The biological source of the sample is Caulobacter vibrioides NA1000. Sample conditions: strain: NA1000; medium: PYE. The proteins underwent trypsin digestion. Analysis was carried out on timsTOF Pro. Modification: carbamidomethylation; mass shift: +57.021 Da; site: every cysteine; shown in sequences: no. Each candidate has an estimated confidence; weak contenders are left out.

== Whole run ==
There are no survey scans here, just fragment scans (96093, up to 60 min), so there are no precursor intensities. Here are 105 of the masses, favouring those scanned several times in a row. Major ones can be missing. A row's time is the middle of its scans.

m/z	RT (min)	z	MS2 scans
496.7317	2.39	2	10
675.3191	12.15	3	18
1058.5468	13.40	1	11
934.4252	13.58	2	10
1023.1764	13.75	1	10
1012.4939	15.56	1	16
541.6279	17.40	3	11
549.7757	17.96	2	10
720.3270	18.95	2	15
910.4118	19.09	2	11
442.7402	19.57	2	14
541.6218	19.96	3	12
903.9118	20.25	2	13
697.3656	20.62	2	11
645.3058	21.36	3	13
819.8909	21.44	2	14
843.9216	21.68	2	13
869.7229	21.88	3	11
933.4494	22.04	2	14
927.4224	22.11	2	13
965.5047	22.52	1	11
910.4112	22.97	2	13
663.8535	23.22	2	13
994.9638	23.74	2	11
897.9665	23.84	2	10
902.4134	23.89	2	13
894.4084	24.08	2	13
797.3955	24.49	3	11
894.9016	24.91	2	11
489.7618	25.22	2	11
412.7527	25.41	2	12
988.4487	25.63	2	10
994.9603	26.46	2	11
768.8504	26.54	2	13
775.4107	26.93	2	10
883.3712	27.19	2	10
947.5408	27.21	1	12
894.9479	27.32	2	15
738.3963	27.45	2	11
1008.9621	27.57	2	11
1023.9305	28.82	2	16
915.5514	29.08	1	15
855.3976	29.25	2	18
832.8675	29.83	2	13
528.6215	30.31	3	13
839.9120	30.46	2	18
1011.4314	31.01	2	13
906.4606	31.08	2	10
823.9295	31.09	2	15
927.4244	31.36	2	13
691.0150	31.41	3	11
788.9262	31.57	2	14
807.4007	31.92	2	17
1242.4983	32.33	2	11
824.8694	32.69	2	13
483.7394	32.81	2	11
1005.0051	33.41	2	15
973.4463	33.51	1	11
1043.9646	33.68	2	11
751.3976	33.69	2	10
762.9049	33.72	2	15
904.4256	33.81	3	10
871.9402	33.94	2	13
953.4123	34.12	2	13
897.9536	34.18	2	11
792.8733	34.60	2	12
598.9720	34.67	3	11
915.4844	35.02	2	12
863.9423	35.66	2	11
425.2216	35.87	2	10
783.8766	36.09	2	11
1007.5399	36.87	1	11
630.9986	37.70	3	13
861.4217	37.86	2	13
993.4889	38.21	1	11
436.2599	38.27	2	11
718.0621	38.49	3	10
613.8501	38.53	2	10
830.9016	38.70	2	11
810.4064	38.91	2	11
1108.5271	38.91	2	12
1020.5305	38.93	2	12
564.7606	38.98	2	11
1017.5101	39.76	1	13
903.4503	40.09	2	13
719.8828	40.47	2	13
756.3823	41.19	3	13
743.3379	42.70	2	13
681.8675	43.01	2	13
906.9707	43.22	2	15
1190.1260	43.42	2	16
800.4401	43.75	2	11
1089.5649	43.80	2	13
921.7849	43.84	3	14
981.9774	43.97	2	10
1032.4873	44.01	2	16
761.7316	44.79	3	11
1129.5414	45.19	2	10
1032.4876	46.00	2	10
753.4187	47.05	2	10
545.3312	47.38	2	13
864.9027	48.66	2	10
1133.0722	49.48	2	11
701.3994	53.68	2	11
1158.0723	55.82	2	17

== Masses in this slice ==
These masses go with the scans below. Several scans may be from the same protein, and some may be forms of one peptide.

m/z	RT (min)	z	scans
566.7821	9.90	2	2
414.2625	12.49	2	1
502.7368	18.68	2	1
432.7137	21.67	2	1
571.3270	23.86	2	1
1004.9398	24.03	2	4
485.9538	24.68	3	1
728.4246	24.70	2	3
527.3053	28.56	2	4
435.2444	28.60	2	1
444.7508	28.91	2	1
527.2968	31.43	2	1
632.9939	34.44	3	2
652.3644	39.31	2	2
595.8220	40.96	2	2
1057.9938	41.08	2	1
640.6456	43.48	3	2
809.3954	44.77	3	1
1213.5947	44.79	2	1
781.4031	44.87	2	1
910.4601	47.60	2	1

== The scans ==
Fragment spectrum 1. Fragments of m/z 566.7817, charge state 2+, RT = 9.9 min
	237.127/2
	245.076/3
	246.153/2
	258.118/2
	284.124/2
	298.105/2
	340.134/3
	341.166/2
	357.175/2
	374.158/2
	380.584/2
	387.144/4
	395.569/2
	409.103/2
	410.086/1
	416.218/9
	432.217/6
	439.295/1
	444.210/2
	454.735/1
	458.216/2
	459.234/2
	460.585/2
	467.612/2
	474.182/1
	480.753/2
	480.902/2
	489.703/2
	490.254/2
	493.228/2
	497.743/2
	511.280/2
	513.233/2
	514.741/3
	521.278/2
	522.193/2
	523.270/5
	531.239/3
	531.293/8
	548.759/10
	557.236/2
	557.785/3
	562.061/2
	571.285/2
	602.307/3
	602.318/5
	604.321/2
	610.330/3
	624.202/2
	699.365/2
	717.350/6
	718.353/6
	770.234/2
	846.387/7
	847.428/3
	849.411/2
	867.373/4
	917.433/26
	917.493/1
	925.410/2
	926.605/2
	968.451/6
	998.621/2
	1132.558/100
Candidates:
- SKAEDAVGEAR, 0.99
Peak assignments:
246.15  y2
432.22  y4
531.29  y5
602.32  y6
717.35  y7
846.39  y8
917.43  y9
523.27  y10(2+)
416.22  b4
531.24  b5
444.21  b9(2+)
513.23  b5-18
557.79  precursor-18(2+)
1132.56  precursor
357.18  int AVGE

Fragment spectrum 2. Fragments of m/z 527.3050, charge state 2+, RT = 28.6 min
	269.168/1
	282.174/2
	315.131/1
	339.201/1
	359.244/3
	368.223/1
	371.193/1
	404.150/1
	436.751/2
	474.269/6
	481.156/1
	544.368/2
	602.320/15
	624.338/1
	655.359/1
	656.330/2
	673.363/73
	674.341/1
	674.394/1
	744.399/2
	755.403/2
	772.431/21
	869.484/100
Candidates:
- AIPVAQDIAR, 0.99
Peak assignments:
359.24  y3
474.27  y4
602.32  y5
673.36  y6
772.43  y7
869.48  y8
655.36  y6-18
656.33  y6-17
755.40  y7-17
315.13  int AQD
624.34  int PVAQDI

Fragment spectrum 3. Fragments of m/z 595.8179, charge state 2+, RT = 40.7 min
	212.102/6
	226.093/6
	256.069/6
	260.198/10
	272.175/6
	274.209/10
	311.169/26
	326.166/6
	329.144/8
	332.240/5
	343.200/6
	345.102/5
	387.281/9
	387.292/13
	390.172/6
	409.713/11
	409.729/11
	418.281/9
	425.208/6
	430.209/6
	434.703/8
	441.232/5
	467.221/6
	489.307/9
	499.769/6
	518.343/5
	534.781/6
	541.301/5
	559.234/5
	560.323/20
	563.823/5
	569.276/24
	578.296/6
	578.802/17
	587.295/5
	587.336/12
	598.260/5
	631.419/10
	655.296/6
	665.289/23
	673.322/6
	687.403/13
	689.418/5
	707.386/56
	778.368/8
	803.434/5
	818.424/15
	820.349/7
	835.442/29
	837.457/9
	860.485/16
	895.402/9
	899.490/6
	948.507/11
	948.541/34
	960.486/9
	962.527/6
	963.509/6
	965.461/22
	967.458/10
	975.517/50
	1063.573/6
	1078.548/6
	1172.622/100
Candidates:
- QNIQFNWIK, 0.99
Peak assignments:
260.20  y2
560.32  y4
707.39  y5
835.44  y6
948.54  y7
818.42  y6-17
409.71  y6-17(2+)
467.22  b4-17
587.30  precursor-17(2+)

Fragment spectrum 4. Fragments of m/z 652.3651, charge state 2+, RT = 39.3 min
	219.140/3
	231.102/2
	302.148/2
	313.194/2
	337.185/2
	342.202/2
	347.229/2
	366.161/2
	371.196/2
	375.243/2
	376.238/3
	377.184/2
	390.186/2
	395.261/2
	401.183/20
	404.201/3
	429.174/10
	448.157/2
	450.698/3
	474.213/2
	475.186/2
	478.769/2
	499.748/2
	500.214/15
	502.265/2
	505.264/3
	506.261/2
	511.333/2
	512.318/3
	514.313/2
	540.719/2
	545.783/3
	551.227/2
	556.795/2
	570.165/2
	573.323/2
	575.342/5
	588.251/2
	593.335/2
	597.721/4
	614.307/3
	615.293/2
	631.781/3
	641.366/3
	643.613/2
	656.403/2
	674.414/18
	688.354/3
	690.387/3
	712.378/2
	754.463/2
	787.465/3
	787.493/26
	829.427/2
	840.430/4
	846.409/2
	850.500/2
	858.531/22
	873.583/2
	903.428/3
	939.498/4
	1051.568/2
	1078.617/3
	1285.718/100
Candidates:
- QPGYAIVEVSLK, 0.99
Peak assignments:
347.23  y3
575.34  y5
674.41  y6
787.49  y7
858.53  y8
1078.62  y10
656.40  y6-18
429.17  b4-17
500.21  b5-17
840.43  b8-18
939.50  b9-18
342.20  int IVE
502.27  int PGYAI

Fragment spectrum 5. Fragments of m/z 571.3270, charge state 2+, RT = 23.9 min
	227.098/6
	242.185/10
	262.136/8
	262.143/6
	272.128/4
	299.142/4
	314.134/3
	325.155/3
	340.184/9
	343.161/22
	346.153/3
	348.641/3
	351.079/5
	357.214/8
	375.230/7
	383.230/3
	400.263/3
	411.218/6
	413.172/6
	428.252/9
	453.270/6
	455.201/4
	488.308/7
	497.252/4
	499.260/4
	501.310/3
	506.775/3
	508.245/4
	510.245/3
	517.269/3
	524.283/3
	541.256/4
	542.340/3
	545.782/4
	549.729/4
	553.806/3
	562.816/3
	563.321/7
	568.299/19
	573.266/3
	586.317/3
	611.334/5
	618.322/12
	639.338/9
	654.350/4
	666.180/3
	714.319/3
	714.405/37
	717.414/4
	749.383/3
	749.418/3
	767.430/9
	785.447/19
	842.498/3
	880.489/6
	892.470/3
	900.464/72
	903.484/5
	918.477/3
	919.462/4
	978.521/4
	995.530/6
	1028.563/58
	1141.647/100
Candidates:
- LKDAPEILDK, 0.99
Peak assignments:
262.14  y2
375.23  y3
488.31  y4
714.41  y6
785.45  y7
900.46  y8
1028.56  y9
242.19  b2
357.21  b3
428.25  b4
654.35  b6
767.43  b7
995.53  b9
340.18  b3-17
411.22  b4-17
749.42  b7-18
978.52  b9-17
562.82  precursor-17(2+)
1141.65  precursor
453.27  int PEIL
568.30  int PEILD

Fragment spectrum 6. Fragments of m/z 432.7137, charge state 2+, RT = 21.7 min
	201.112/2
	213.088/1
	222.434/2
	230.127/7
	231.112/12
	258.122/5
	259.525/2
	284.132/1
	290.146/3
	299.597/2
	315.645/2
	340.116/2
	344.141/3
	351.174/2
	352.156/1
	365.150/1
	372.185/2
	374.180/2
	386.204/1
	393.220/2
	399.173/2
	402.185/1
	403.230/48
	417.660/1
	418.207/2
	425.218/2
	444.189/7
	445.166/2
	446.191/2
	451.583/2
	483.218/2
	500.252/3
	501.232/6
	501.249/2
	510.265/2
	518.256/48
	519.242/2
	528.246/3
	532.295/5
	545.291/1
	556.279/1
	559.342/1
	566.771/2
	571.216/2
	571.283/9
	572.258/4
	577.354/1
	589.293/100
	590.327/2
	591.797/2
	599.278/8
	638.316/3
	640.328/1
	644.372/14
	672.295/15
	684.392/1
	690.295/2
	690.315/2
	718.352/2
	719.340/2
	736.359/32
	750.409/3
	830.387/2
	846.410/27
Candidates:
- QFADLDR, 0.99
Peak assignments:
290.15  y2
403.23  y3
518.26  y4
589.29  y5
736.36  y6
690.32  b6
386.20  y3-17
501.23  y4-17
571.28  y5-18
718.35  y6-18
719.34  y6-17
258.12  b2-18
444.19  b4-18
672.30  b6-18

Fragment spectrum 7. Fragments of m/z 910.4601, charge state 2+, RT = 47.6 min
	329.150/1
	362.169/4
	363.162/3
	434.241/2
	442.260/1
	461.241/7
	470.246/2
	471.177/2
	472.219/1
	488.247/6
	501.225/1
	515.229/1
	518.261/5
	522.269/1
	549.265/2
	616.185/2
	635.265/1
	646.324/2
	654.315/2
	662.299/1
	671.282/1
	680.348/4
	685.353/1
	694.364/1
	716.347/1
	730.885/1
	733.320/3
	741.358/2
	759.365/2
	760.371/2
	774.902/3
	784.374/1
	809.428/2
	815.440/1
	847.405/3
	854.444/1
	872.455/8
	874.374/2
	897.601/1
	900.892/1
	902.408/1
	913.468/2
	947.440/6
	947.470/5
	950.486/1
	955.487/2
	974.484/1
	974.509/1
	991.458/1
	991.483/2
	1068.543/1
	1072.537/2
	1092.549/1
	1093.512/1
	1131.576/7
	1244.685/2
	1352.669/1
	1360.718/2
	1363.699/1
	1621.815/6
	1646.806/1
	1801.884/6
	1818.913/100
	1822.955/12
Candidates:
- TPYVGPTINEFLPTDR, 0.90
Peak assignments:
488.25  y4
991.48  y8
680.35  y12(2+)
1621.82  y14
362.17  b3
461.24  b4
518.26  b5
716.35  b7
1072.54  b10

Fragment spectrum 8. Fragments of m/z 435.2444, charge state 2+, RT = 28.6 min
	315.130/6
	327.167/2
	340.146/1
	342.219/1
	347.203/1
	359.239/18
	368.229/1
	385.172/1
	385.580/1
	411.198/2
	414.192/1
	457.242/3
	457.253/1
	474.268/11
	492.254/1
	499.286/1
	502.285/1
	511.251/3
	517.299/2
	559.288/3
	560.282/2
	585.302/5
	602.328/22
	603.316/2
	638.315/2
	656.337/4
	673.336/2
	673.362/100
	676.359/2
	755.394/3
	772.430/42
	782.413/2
Compared with scan 2, this peptide measures about 184.12 Da lighter. The peaks in common include scan 2's y3, y4, y5, y6 and y7.
Candidates:
- PVAQDIAR, 0.99
Peak assignments:
359.24  y3
474.27  y4
602.33  y5
673.36  y6
772.43  y7
511.25  b5
457.24  y4-17
585.30  y5-17
656.34  y6-17
315.13  int AQD

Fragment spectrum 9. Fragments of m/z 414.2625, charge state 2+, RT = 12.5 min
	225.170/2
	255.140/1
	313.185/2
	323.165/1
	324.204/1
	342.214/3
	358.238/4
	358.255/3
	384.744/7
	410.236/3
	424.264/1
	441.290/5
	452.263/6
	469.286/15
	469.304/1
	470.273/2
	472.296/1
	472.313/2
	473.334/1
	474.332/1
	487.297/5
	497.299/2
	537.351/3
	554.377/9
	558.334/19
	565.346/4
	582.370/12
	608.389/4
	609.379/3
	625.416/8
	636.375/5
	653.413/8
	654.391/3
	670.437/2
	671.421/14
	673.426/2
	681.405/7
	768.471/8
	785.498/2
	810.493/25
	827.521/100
Candidates:
- RLAQIAR, 0.99
Peak assignments:
487.30  y4
558.33  y5
671.42  y6
469.29  b4
582.37  b5
653.41  b6
342.21  y3-17
470.27  y4-17
654.39  y6-17
324.20  b3-17
452.26  b4-17
565.35  b5-17
636.38  b6-17
441.29  a4
554.38  a5
625.42  a6
827.52  precursor
313.19  int LAQ

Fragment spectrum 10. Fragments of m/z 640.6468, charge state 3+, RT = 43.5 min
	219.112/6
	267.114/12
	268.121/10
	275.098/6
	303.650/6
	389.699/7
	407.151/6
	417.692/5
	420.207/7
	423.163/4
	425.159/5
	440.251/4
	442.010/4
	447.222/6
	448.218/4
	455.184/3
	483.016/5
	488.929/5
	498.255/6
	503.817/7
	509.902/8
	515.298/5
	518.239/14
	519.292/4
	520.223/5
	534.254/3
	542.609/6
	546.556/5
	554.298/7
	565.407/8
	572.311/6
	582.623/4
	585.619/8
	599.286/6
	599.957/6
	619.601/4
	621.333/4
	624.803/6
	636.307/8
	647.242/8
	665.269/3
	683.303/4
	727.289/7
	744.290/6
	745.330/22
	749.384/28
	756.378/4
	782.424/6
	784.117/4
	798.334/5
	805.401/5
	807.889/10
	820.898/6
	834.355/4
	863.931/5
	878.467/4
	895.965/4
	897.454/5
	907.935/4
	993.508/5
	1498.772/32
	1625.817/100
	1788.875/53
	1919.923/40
Candidates:
- MYQYDLIDKEFLADR, 0.90
Peak assignments:
621.33  y5
878.47  y7
993.51  y8
749.38  y12(2+)
1625.82  y13
542.61  y13(3+)
1788.88  y14
423.16  b3
267.11  a2
1919.92  precursor
447.22  int FLAD

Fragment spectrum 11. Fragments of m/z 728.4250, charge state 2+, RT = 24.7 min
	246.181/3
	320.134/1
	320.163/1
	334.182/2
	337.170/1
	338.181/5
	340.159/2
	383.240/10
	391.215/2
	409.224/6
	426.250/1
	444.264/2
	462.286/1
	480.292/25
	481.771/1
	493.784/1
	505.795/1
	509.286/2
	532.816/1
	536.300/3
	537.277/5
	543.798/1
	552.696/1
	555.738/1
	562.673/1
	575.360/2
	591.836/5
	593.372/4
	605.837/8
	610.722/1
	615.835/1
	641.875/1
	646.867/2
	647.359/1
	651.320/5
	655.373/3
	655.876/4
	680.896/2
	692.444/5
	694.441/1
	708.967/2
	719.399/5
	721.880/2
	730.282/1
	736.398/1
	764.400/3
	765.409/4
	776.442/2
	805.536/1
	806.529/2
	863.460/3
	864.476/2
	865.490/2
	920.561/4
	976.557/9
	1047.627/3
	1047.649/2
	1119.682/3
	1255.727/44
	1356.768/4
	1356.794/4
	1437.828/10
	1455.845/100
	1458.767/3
Candidates:
- VTHAQNLVLPHVK, 0.99
Peak assignments:
246.18  y2
383.24  y3
480.29  y4
593.37  y5
692.44  y6
805.54  y7
1047.63  y9
1255.73  y11
1356.77  y12
338.18  b3
409.22  b4
537.28  b5
651.32  b6
764.40  b7
863.46  b8
976.56  b9
605.84  b11(2+)
655.37  b12(2+)
391.22  b4-18
646.87  b12-17(2+)
509.29  a5
1455.85  precursor
655.88  b12(2+) isotope

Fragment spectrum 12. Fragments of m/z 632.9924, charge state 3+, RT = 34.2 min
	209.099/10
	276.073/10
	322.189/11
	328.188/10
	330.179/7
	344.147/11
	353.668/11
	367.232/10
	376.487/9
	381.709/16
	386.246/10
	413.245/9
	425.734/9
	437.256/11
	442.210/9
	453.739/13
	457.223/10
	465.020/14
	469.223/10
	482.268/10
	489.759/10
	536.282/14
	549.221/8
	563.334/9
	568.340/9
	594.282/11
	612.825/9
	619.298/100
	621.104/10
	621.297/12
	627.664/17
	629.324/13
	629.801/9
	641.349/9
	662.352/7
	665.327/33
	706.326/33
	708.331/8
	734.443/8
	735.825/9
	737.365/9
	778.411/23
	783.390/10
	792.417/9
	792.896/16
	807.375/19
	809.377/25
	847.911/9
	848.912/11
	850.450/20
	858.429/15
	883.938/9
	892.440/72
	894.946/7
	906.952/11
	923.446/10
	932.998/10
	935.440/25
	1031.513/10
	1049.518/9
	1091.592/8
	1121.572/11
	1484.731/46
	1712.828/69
Candidates:
- LAEVDLHAIQTSGNCIR, 0.99
Peak assignments:
619.30  y5
706.33  y6
353.67  y6(2+)
807.38  y7
935.44  y8
1484.73  y13
1712.83  y15
892.44  y16(2+)
413.25  b4
641.35  b6
778.41  b7
783.39  y14-18(2+)
847.91  y15-18(2+)
883.94  y16-17(2+)
322.19  int LHA
328.19  int VDL
344.15  int EVD

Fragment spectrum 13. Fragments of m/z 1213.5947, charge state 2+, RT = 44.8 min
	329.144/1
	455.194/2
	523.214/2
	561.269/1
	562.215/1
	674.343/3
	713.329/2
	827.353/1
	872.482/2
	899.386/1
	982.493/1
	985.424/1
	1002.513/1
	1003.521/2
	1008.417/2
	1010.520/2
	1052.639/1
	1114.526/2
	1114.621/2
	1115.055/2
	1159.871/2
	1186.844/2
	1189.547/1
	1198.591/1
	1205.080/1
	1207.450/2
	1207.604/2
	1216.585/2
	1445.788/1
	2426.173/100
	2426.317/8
Candidates:
- AQEQTPGDASAQQLEVVADLAER, 0.90
Peak assignments:
674.34  y6
872.48  y8
1114.62  y10
329.14  b3
827.35  b8
985.42  b10
1205.08  precursor-17(2+)
2426.17  precursor

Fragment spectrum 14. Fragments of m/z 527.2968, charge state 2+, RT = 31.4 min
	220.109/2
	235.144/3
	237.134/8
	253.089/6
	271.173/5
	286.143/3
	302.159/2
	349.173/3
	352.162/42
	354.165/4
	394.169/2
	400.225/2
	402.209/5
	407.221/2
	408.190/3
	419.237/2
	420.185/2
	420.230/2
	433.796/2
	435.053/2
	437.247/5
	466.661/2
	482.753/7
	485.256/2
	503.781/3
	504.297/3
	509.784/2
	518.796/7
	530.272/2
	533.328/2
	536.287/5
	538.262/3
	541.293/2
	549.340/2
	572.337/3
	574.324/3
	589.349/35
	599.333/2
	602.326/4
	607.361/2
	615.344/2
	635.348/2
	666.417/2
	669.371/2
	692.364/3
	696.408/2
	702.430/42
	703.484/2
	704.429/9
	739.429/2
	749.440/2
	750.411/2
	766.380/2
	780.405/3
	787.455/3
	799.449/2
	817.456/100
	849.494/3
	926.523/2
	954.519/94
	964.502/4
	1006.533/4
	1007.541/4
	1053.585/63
Candidates:
- VHDIGLMLR, 0.95
Peak assignments:
419.24  y3
589.35  y5
702.43  y6
817.46  y7
954.52  y8
237.13  b2
352.16  b3
635.35  b6
766.38  b7
271.17  y2-17
799.45  y7-18
400.23  y7-18(2+)
1053.59  precursor

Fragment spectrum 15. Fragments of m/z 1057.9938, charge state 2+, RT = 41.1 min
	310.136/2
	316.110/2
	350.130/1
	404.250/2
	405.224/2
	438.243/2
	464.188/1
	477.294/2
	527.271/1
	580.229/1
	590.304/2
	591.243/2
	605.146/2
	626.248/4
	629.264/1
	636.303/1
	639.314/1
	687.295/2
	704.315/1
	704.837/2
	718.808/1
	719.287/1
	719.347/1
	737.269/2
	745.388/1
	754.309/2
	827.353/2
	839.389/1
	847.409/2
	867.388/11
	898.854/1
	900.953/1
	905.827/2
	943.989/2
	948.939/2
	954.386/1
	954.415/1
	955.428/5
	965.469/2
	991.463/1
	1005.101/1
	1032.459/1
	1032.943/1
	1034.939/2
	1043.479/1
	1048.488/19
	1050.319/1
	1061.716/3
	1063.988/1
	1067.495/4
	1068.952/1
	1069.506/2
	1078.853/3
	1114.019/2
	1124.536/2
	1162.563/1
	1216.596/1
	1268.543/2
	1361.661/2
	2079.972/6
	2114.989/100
Candidates:
- GEEFYQLSLGGSGAEDASIGK, 0.99
Peak assignments:
404.25  y4
590.30  y6
719.35  y7
847.41  y9
991.46  y11
1048.49  y12
745.39  y16(2+)
316.11  b3
626.25  b5
754.31  b6
867.39  b7
954.42  b8
1067.50  b9
1124.54  b10
737.27  b6-17
839.39  a7
2114.99  precursor

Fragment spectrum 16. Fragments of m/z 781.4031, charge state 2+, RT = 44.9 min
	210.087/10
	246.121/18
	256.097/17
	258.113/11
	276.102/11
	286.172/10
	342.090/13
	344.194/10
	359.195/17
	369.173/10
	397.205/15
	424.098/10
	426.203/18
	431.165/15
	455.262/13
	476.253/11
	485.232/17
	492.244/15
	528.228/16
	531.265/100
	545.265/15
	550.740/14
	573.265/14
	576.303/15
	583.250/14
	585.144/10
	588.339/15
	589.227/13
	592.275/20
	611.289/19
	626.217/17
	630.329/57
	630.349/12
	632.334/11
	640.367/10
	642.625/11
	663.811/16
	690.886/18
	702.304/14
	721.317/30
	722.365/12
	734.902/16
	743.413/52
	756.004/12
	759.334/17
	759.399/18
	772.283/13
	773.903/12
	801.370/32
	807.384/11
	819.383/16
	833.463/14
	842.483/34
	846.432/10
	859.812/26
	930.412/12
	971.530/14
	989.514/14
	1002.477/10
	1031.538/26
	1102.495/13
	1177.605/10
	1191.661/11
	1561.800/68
Candidates:
- DGTLGFEVIVGGGQGR, 0.90
Peak assignments:
531.27  y6
630.33  y7
743.41  y8
842.48  y9
971.53  y10
819.38  b8
1031.54  b10
369.17  b4-18
426.20  b5-18
573.27  b6-18
702.30  b7-18
801.37  b8-18
1561.80  precursor

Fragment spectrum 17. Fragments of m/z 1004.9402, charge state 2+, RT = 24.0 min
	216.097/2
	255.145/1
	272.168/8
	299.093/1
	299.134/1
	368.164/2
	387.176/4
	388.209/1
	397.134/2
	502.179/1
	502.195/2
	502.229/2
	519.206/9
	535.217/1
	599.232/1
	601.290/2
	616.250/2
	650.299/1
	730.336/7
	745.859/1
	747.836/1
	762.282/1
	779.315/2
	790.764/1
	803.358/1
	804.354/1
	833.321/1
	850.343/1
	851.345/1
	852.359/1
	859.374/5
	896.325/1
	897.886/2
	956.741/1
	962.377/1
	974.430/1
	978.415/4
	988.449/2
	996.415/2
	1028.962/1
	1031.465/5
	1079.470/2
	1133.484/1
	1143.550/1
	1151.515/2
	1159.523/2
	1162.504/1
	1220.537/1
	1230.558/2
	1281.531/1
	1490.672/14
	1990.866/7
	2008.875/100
Candidates:
- NTTSDPYAGATAEEVDDPR, 0.99
Peak assignments:
272.17  y2
502.23  y4
601.29  y5
730.34  y6
859.37  y7
1031.47  y9
1159.52  y11
1230.56  y12
1490.67  y14
803.36  y15(2+)
216.10  b2
519.21  b5
616.25  b6
779.32  b7
850.34  b8
978.42  b10
1079.47  b11
255.15  y2-17
299.13  b3-18
502.18  b5-17
599.23  b6-17
762.28  b7-17
833.32  b8-17
1133.48  b12-17
996.42  precursor-17(2+)
2008.88  precursor

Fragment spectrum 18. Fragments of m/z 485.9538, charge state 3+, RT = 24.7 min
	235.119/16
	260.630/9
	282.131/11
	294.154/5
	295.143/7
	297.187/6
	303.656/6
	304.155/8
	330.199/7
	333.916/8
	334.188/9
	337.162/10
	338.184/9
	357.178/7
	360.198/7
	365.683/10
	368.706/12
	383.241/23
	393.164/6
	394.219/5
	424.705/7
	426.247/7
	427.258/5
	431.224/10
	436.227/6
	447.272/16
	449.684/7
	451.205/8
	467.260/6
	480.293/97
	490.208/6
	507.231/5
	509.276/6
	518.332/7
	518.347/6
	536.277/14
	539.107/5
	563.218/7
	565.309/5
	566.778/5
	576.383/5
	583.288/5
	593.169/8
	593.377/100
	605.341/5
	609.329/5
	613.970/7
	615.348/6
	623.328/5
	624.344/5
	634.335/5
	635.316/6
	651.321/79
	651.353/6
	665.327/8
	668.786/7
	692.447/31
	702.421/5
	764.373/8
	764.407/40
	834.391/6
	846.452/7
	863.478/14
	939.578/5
The same neutral mass as scan 11, in a different charge state and at about the same time. Shared peaks include that scan's b3, b6, b7, b8, y3, y4, y5 and y6.
Candidates:
- VTHAQNLVLPHVK, 0.99
Peak assignments:
383.24  y3
480.29  y4
593.38  y5
692.45  y6
338.18  b3
651.32  b6
764.41  b7
863.48  b8
260.63  b5-17(2+)
846.45  b8-17
623.33  a6
235.12  int PH
334.19  int PHV
337.16  int HAQ
447.27  int VLPH
451.21  int HAQN

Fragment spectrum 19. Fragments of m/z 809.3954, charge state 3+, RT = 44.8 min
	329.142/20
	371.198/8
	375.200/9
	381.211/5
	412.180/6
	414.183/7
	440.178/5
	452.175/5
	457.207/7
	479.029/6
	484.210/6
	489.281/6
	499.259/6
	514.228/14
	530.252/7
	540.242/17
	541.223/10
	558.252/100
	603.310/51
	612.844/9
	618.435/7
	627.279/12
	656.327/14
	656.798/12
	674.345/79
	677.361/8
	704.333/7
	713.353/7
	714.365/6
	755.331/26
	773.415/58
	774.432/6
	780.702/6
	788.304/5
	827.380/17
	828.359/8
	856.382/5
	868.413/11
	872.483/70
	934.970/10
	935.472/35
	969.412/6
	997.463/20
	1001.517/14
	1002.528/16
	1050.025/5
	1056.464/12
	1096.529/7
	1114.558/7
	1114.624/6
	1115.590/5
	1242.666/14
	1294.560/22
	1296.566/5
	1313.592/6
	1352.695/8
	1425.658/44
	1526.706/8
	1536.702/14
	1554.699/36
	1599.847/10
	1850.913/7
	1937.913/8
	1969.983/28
Same neutral mass as scan 13, at another charge and at about the same time. Recurring here: that scan's b3, y6, y8 and y10.
Candidates:
- AQEQTPGDASAQQLEVVADLAER, 0.99
Peak assignments:
375.20  y3
603.31  y5
674.35  y6
773.42  y7
872.48  y8
1001.52  y9
1114.62  y10
1242.67  y11
1599.85  y15
934.97  y18(2+)
1969.98  y19
329.14  b3
457.21  b4
558.25  b5
1056.46  b11
1425.66  b14
1554.70  b15
656.33  y6-18
677.36  y12-17(2+)
1850.91  y18-18
440.18  b4-17
540.24  b5-18
541.22  b5-17
1294.56  b13-18
1536.70  b15-18
1526.71  a15
1002.53  y9 isotope

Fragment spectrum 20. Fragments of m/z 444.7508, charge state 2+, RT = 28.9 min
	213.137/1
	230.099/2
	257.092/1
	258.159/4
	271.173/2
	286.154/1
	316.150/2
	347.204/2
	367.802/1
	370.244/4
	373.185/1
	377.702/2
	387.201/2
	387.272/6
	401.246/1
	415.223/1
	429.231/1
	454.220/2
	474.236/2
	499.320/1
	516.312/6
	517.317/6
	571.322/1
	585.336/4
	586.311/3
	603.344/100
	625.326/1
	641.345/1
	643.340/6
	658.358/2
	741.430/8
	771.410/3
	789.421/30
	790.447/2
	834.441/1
Candidates:
- VWSEVIR, 0.99
Peak assignments:
387.27  y3
516.31  y4
603.34  y5
789.42  y6
286.15  b2
373.19  b3
271.17  y2-17
370.24  y3-17
585.34  y5-18
586.31  y5-17
771.41  y6-18
258.16  a2
316.15  int SEV
429.23  int SEVI

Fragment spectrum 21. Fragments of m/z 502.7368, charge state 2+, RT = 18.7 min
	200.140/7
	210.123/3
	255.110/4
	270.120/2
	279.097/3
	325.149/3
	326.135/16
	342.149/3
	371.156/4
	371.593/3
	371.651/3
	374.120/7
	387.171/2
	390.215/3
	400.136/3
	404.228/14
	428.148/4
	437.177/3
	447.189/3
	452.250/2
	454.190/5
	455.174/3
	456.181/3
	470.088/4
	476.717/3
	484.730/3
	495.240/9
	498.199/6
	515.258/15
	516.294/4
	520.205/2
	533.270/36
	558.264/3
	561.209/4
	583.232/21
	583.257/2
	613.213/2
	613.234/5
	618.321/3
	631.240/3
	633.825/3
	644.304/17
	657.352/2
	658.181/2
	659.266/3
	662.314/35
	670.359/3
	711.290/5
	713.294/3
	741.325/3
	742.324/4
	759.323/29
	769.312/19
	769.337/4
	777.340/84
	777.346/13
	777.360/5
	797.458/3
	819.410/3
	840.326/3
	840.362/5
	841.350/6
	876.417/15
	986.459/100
Candidates:
- QVDEEWAK, 0.99
Peak assignments:
404.23  y3
533.27  y4
662.31  y5
777.34  y6
876.42  y7
515.26  y4-18
644.30  y5-18
759.32  y6-18
210.12  b2-18
325.15  b3-18
326.14  b3-17
454.19  b4-18
455.17  b4-17
583.23  b5-18
769.31  b6-18
840.36  b7-18
200.14  a2
374.12  int DEE

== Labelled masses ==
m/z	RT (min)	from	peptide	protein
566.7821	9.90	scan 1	SKAEDAVGEAR	Methyl-accepting chemotaxis protein (A0A0H3CDH7)
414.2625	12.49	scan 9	RLAQIAR	cysI
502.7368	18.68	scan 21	QVDEEWAK	cysI
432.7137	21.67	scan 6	QFADLDR	cysI
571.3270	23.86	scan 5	LKDAPEILDK	cysI
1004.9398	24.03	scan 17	NTTSDPYAGATAEEVDDPR	cysI
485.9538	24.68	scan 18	VTHAQNLVLPHVK	cysI
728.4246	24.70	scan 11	VTHAQNLVLPHVK	cysI
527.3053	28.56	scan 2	AIPVAQDIAR	cysI
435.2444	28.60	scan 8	PVAQDIAR	cysI
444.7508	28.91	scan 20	VWSEVIR	cysI
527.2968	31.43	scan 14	VHDIGLMLR	cysI
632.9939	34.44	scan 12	LAEVDLHAIQTSGNCIR	cysI
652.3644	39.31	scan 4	QPGYAIVEVSLK	cysI
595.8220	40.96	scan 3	QNIQFNWIK	cysI
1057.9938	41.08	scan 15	GEEFYQLSLGGSGAEDASIGK	cysI
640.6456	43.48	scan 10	MYQYDLIDKEFLADR	cysI
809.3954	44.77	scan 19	AQEQTPGDASAQQLEVVADLAER	cysI
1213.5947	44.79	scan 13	AQEQTPGDASAQQLEVVADLAER	cysI
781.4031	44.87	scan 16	DGTLGFEVIVGGGQGR	cysI
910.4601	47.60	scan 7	TPYVGPTINEFLPTDR	cysI

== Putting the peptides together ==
- Scans 2, 3, 4, 5, 6, 7, 8, 9, 10, 11, 12, 13, 14, 15, 16, 17, 18, 19, 20 and 21: 18 peptides of Sulfite reductase, beta subunit (cysI, A0A0H3C5T3). These scans cover residues 1-15, 70-76, 89-150, 182-190, 194-225, 266-273, 331-365, 373-385, 428-444 and 479-499 of its 552 residues.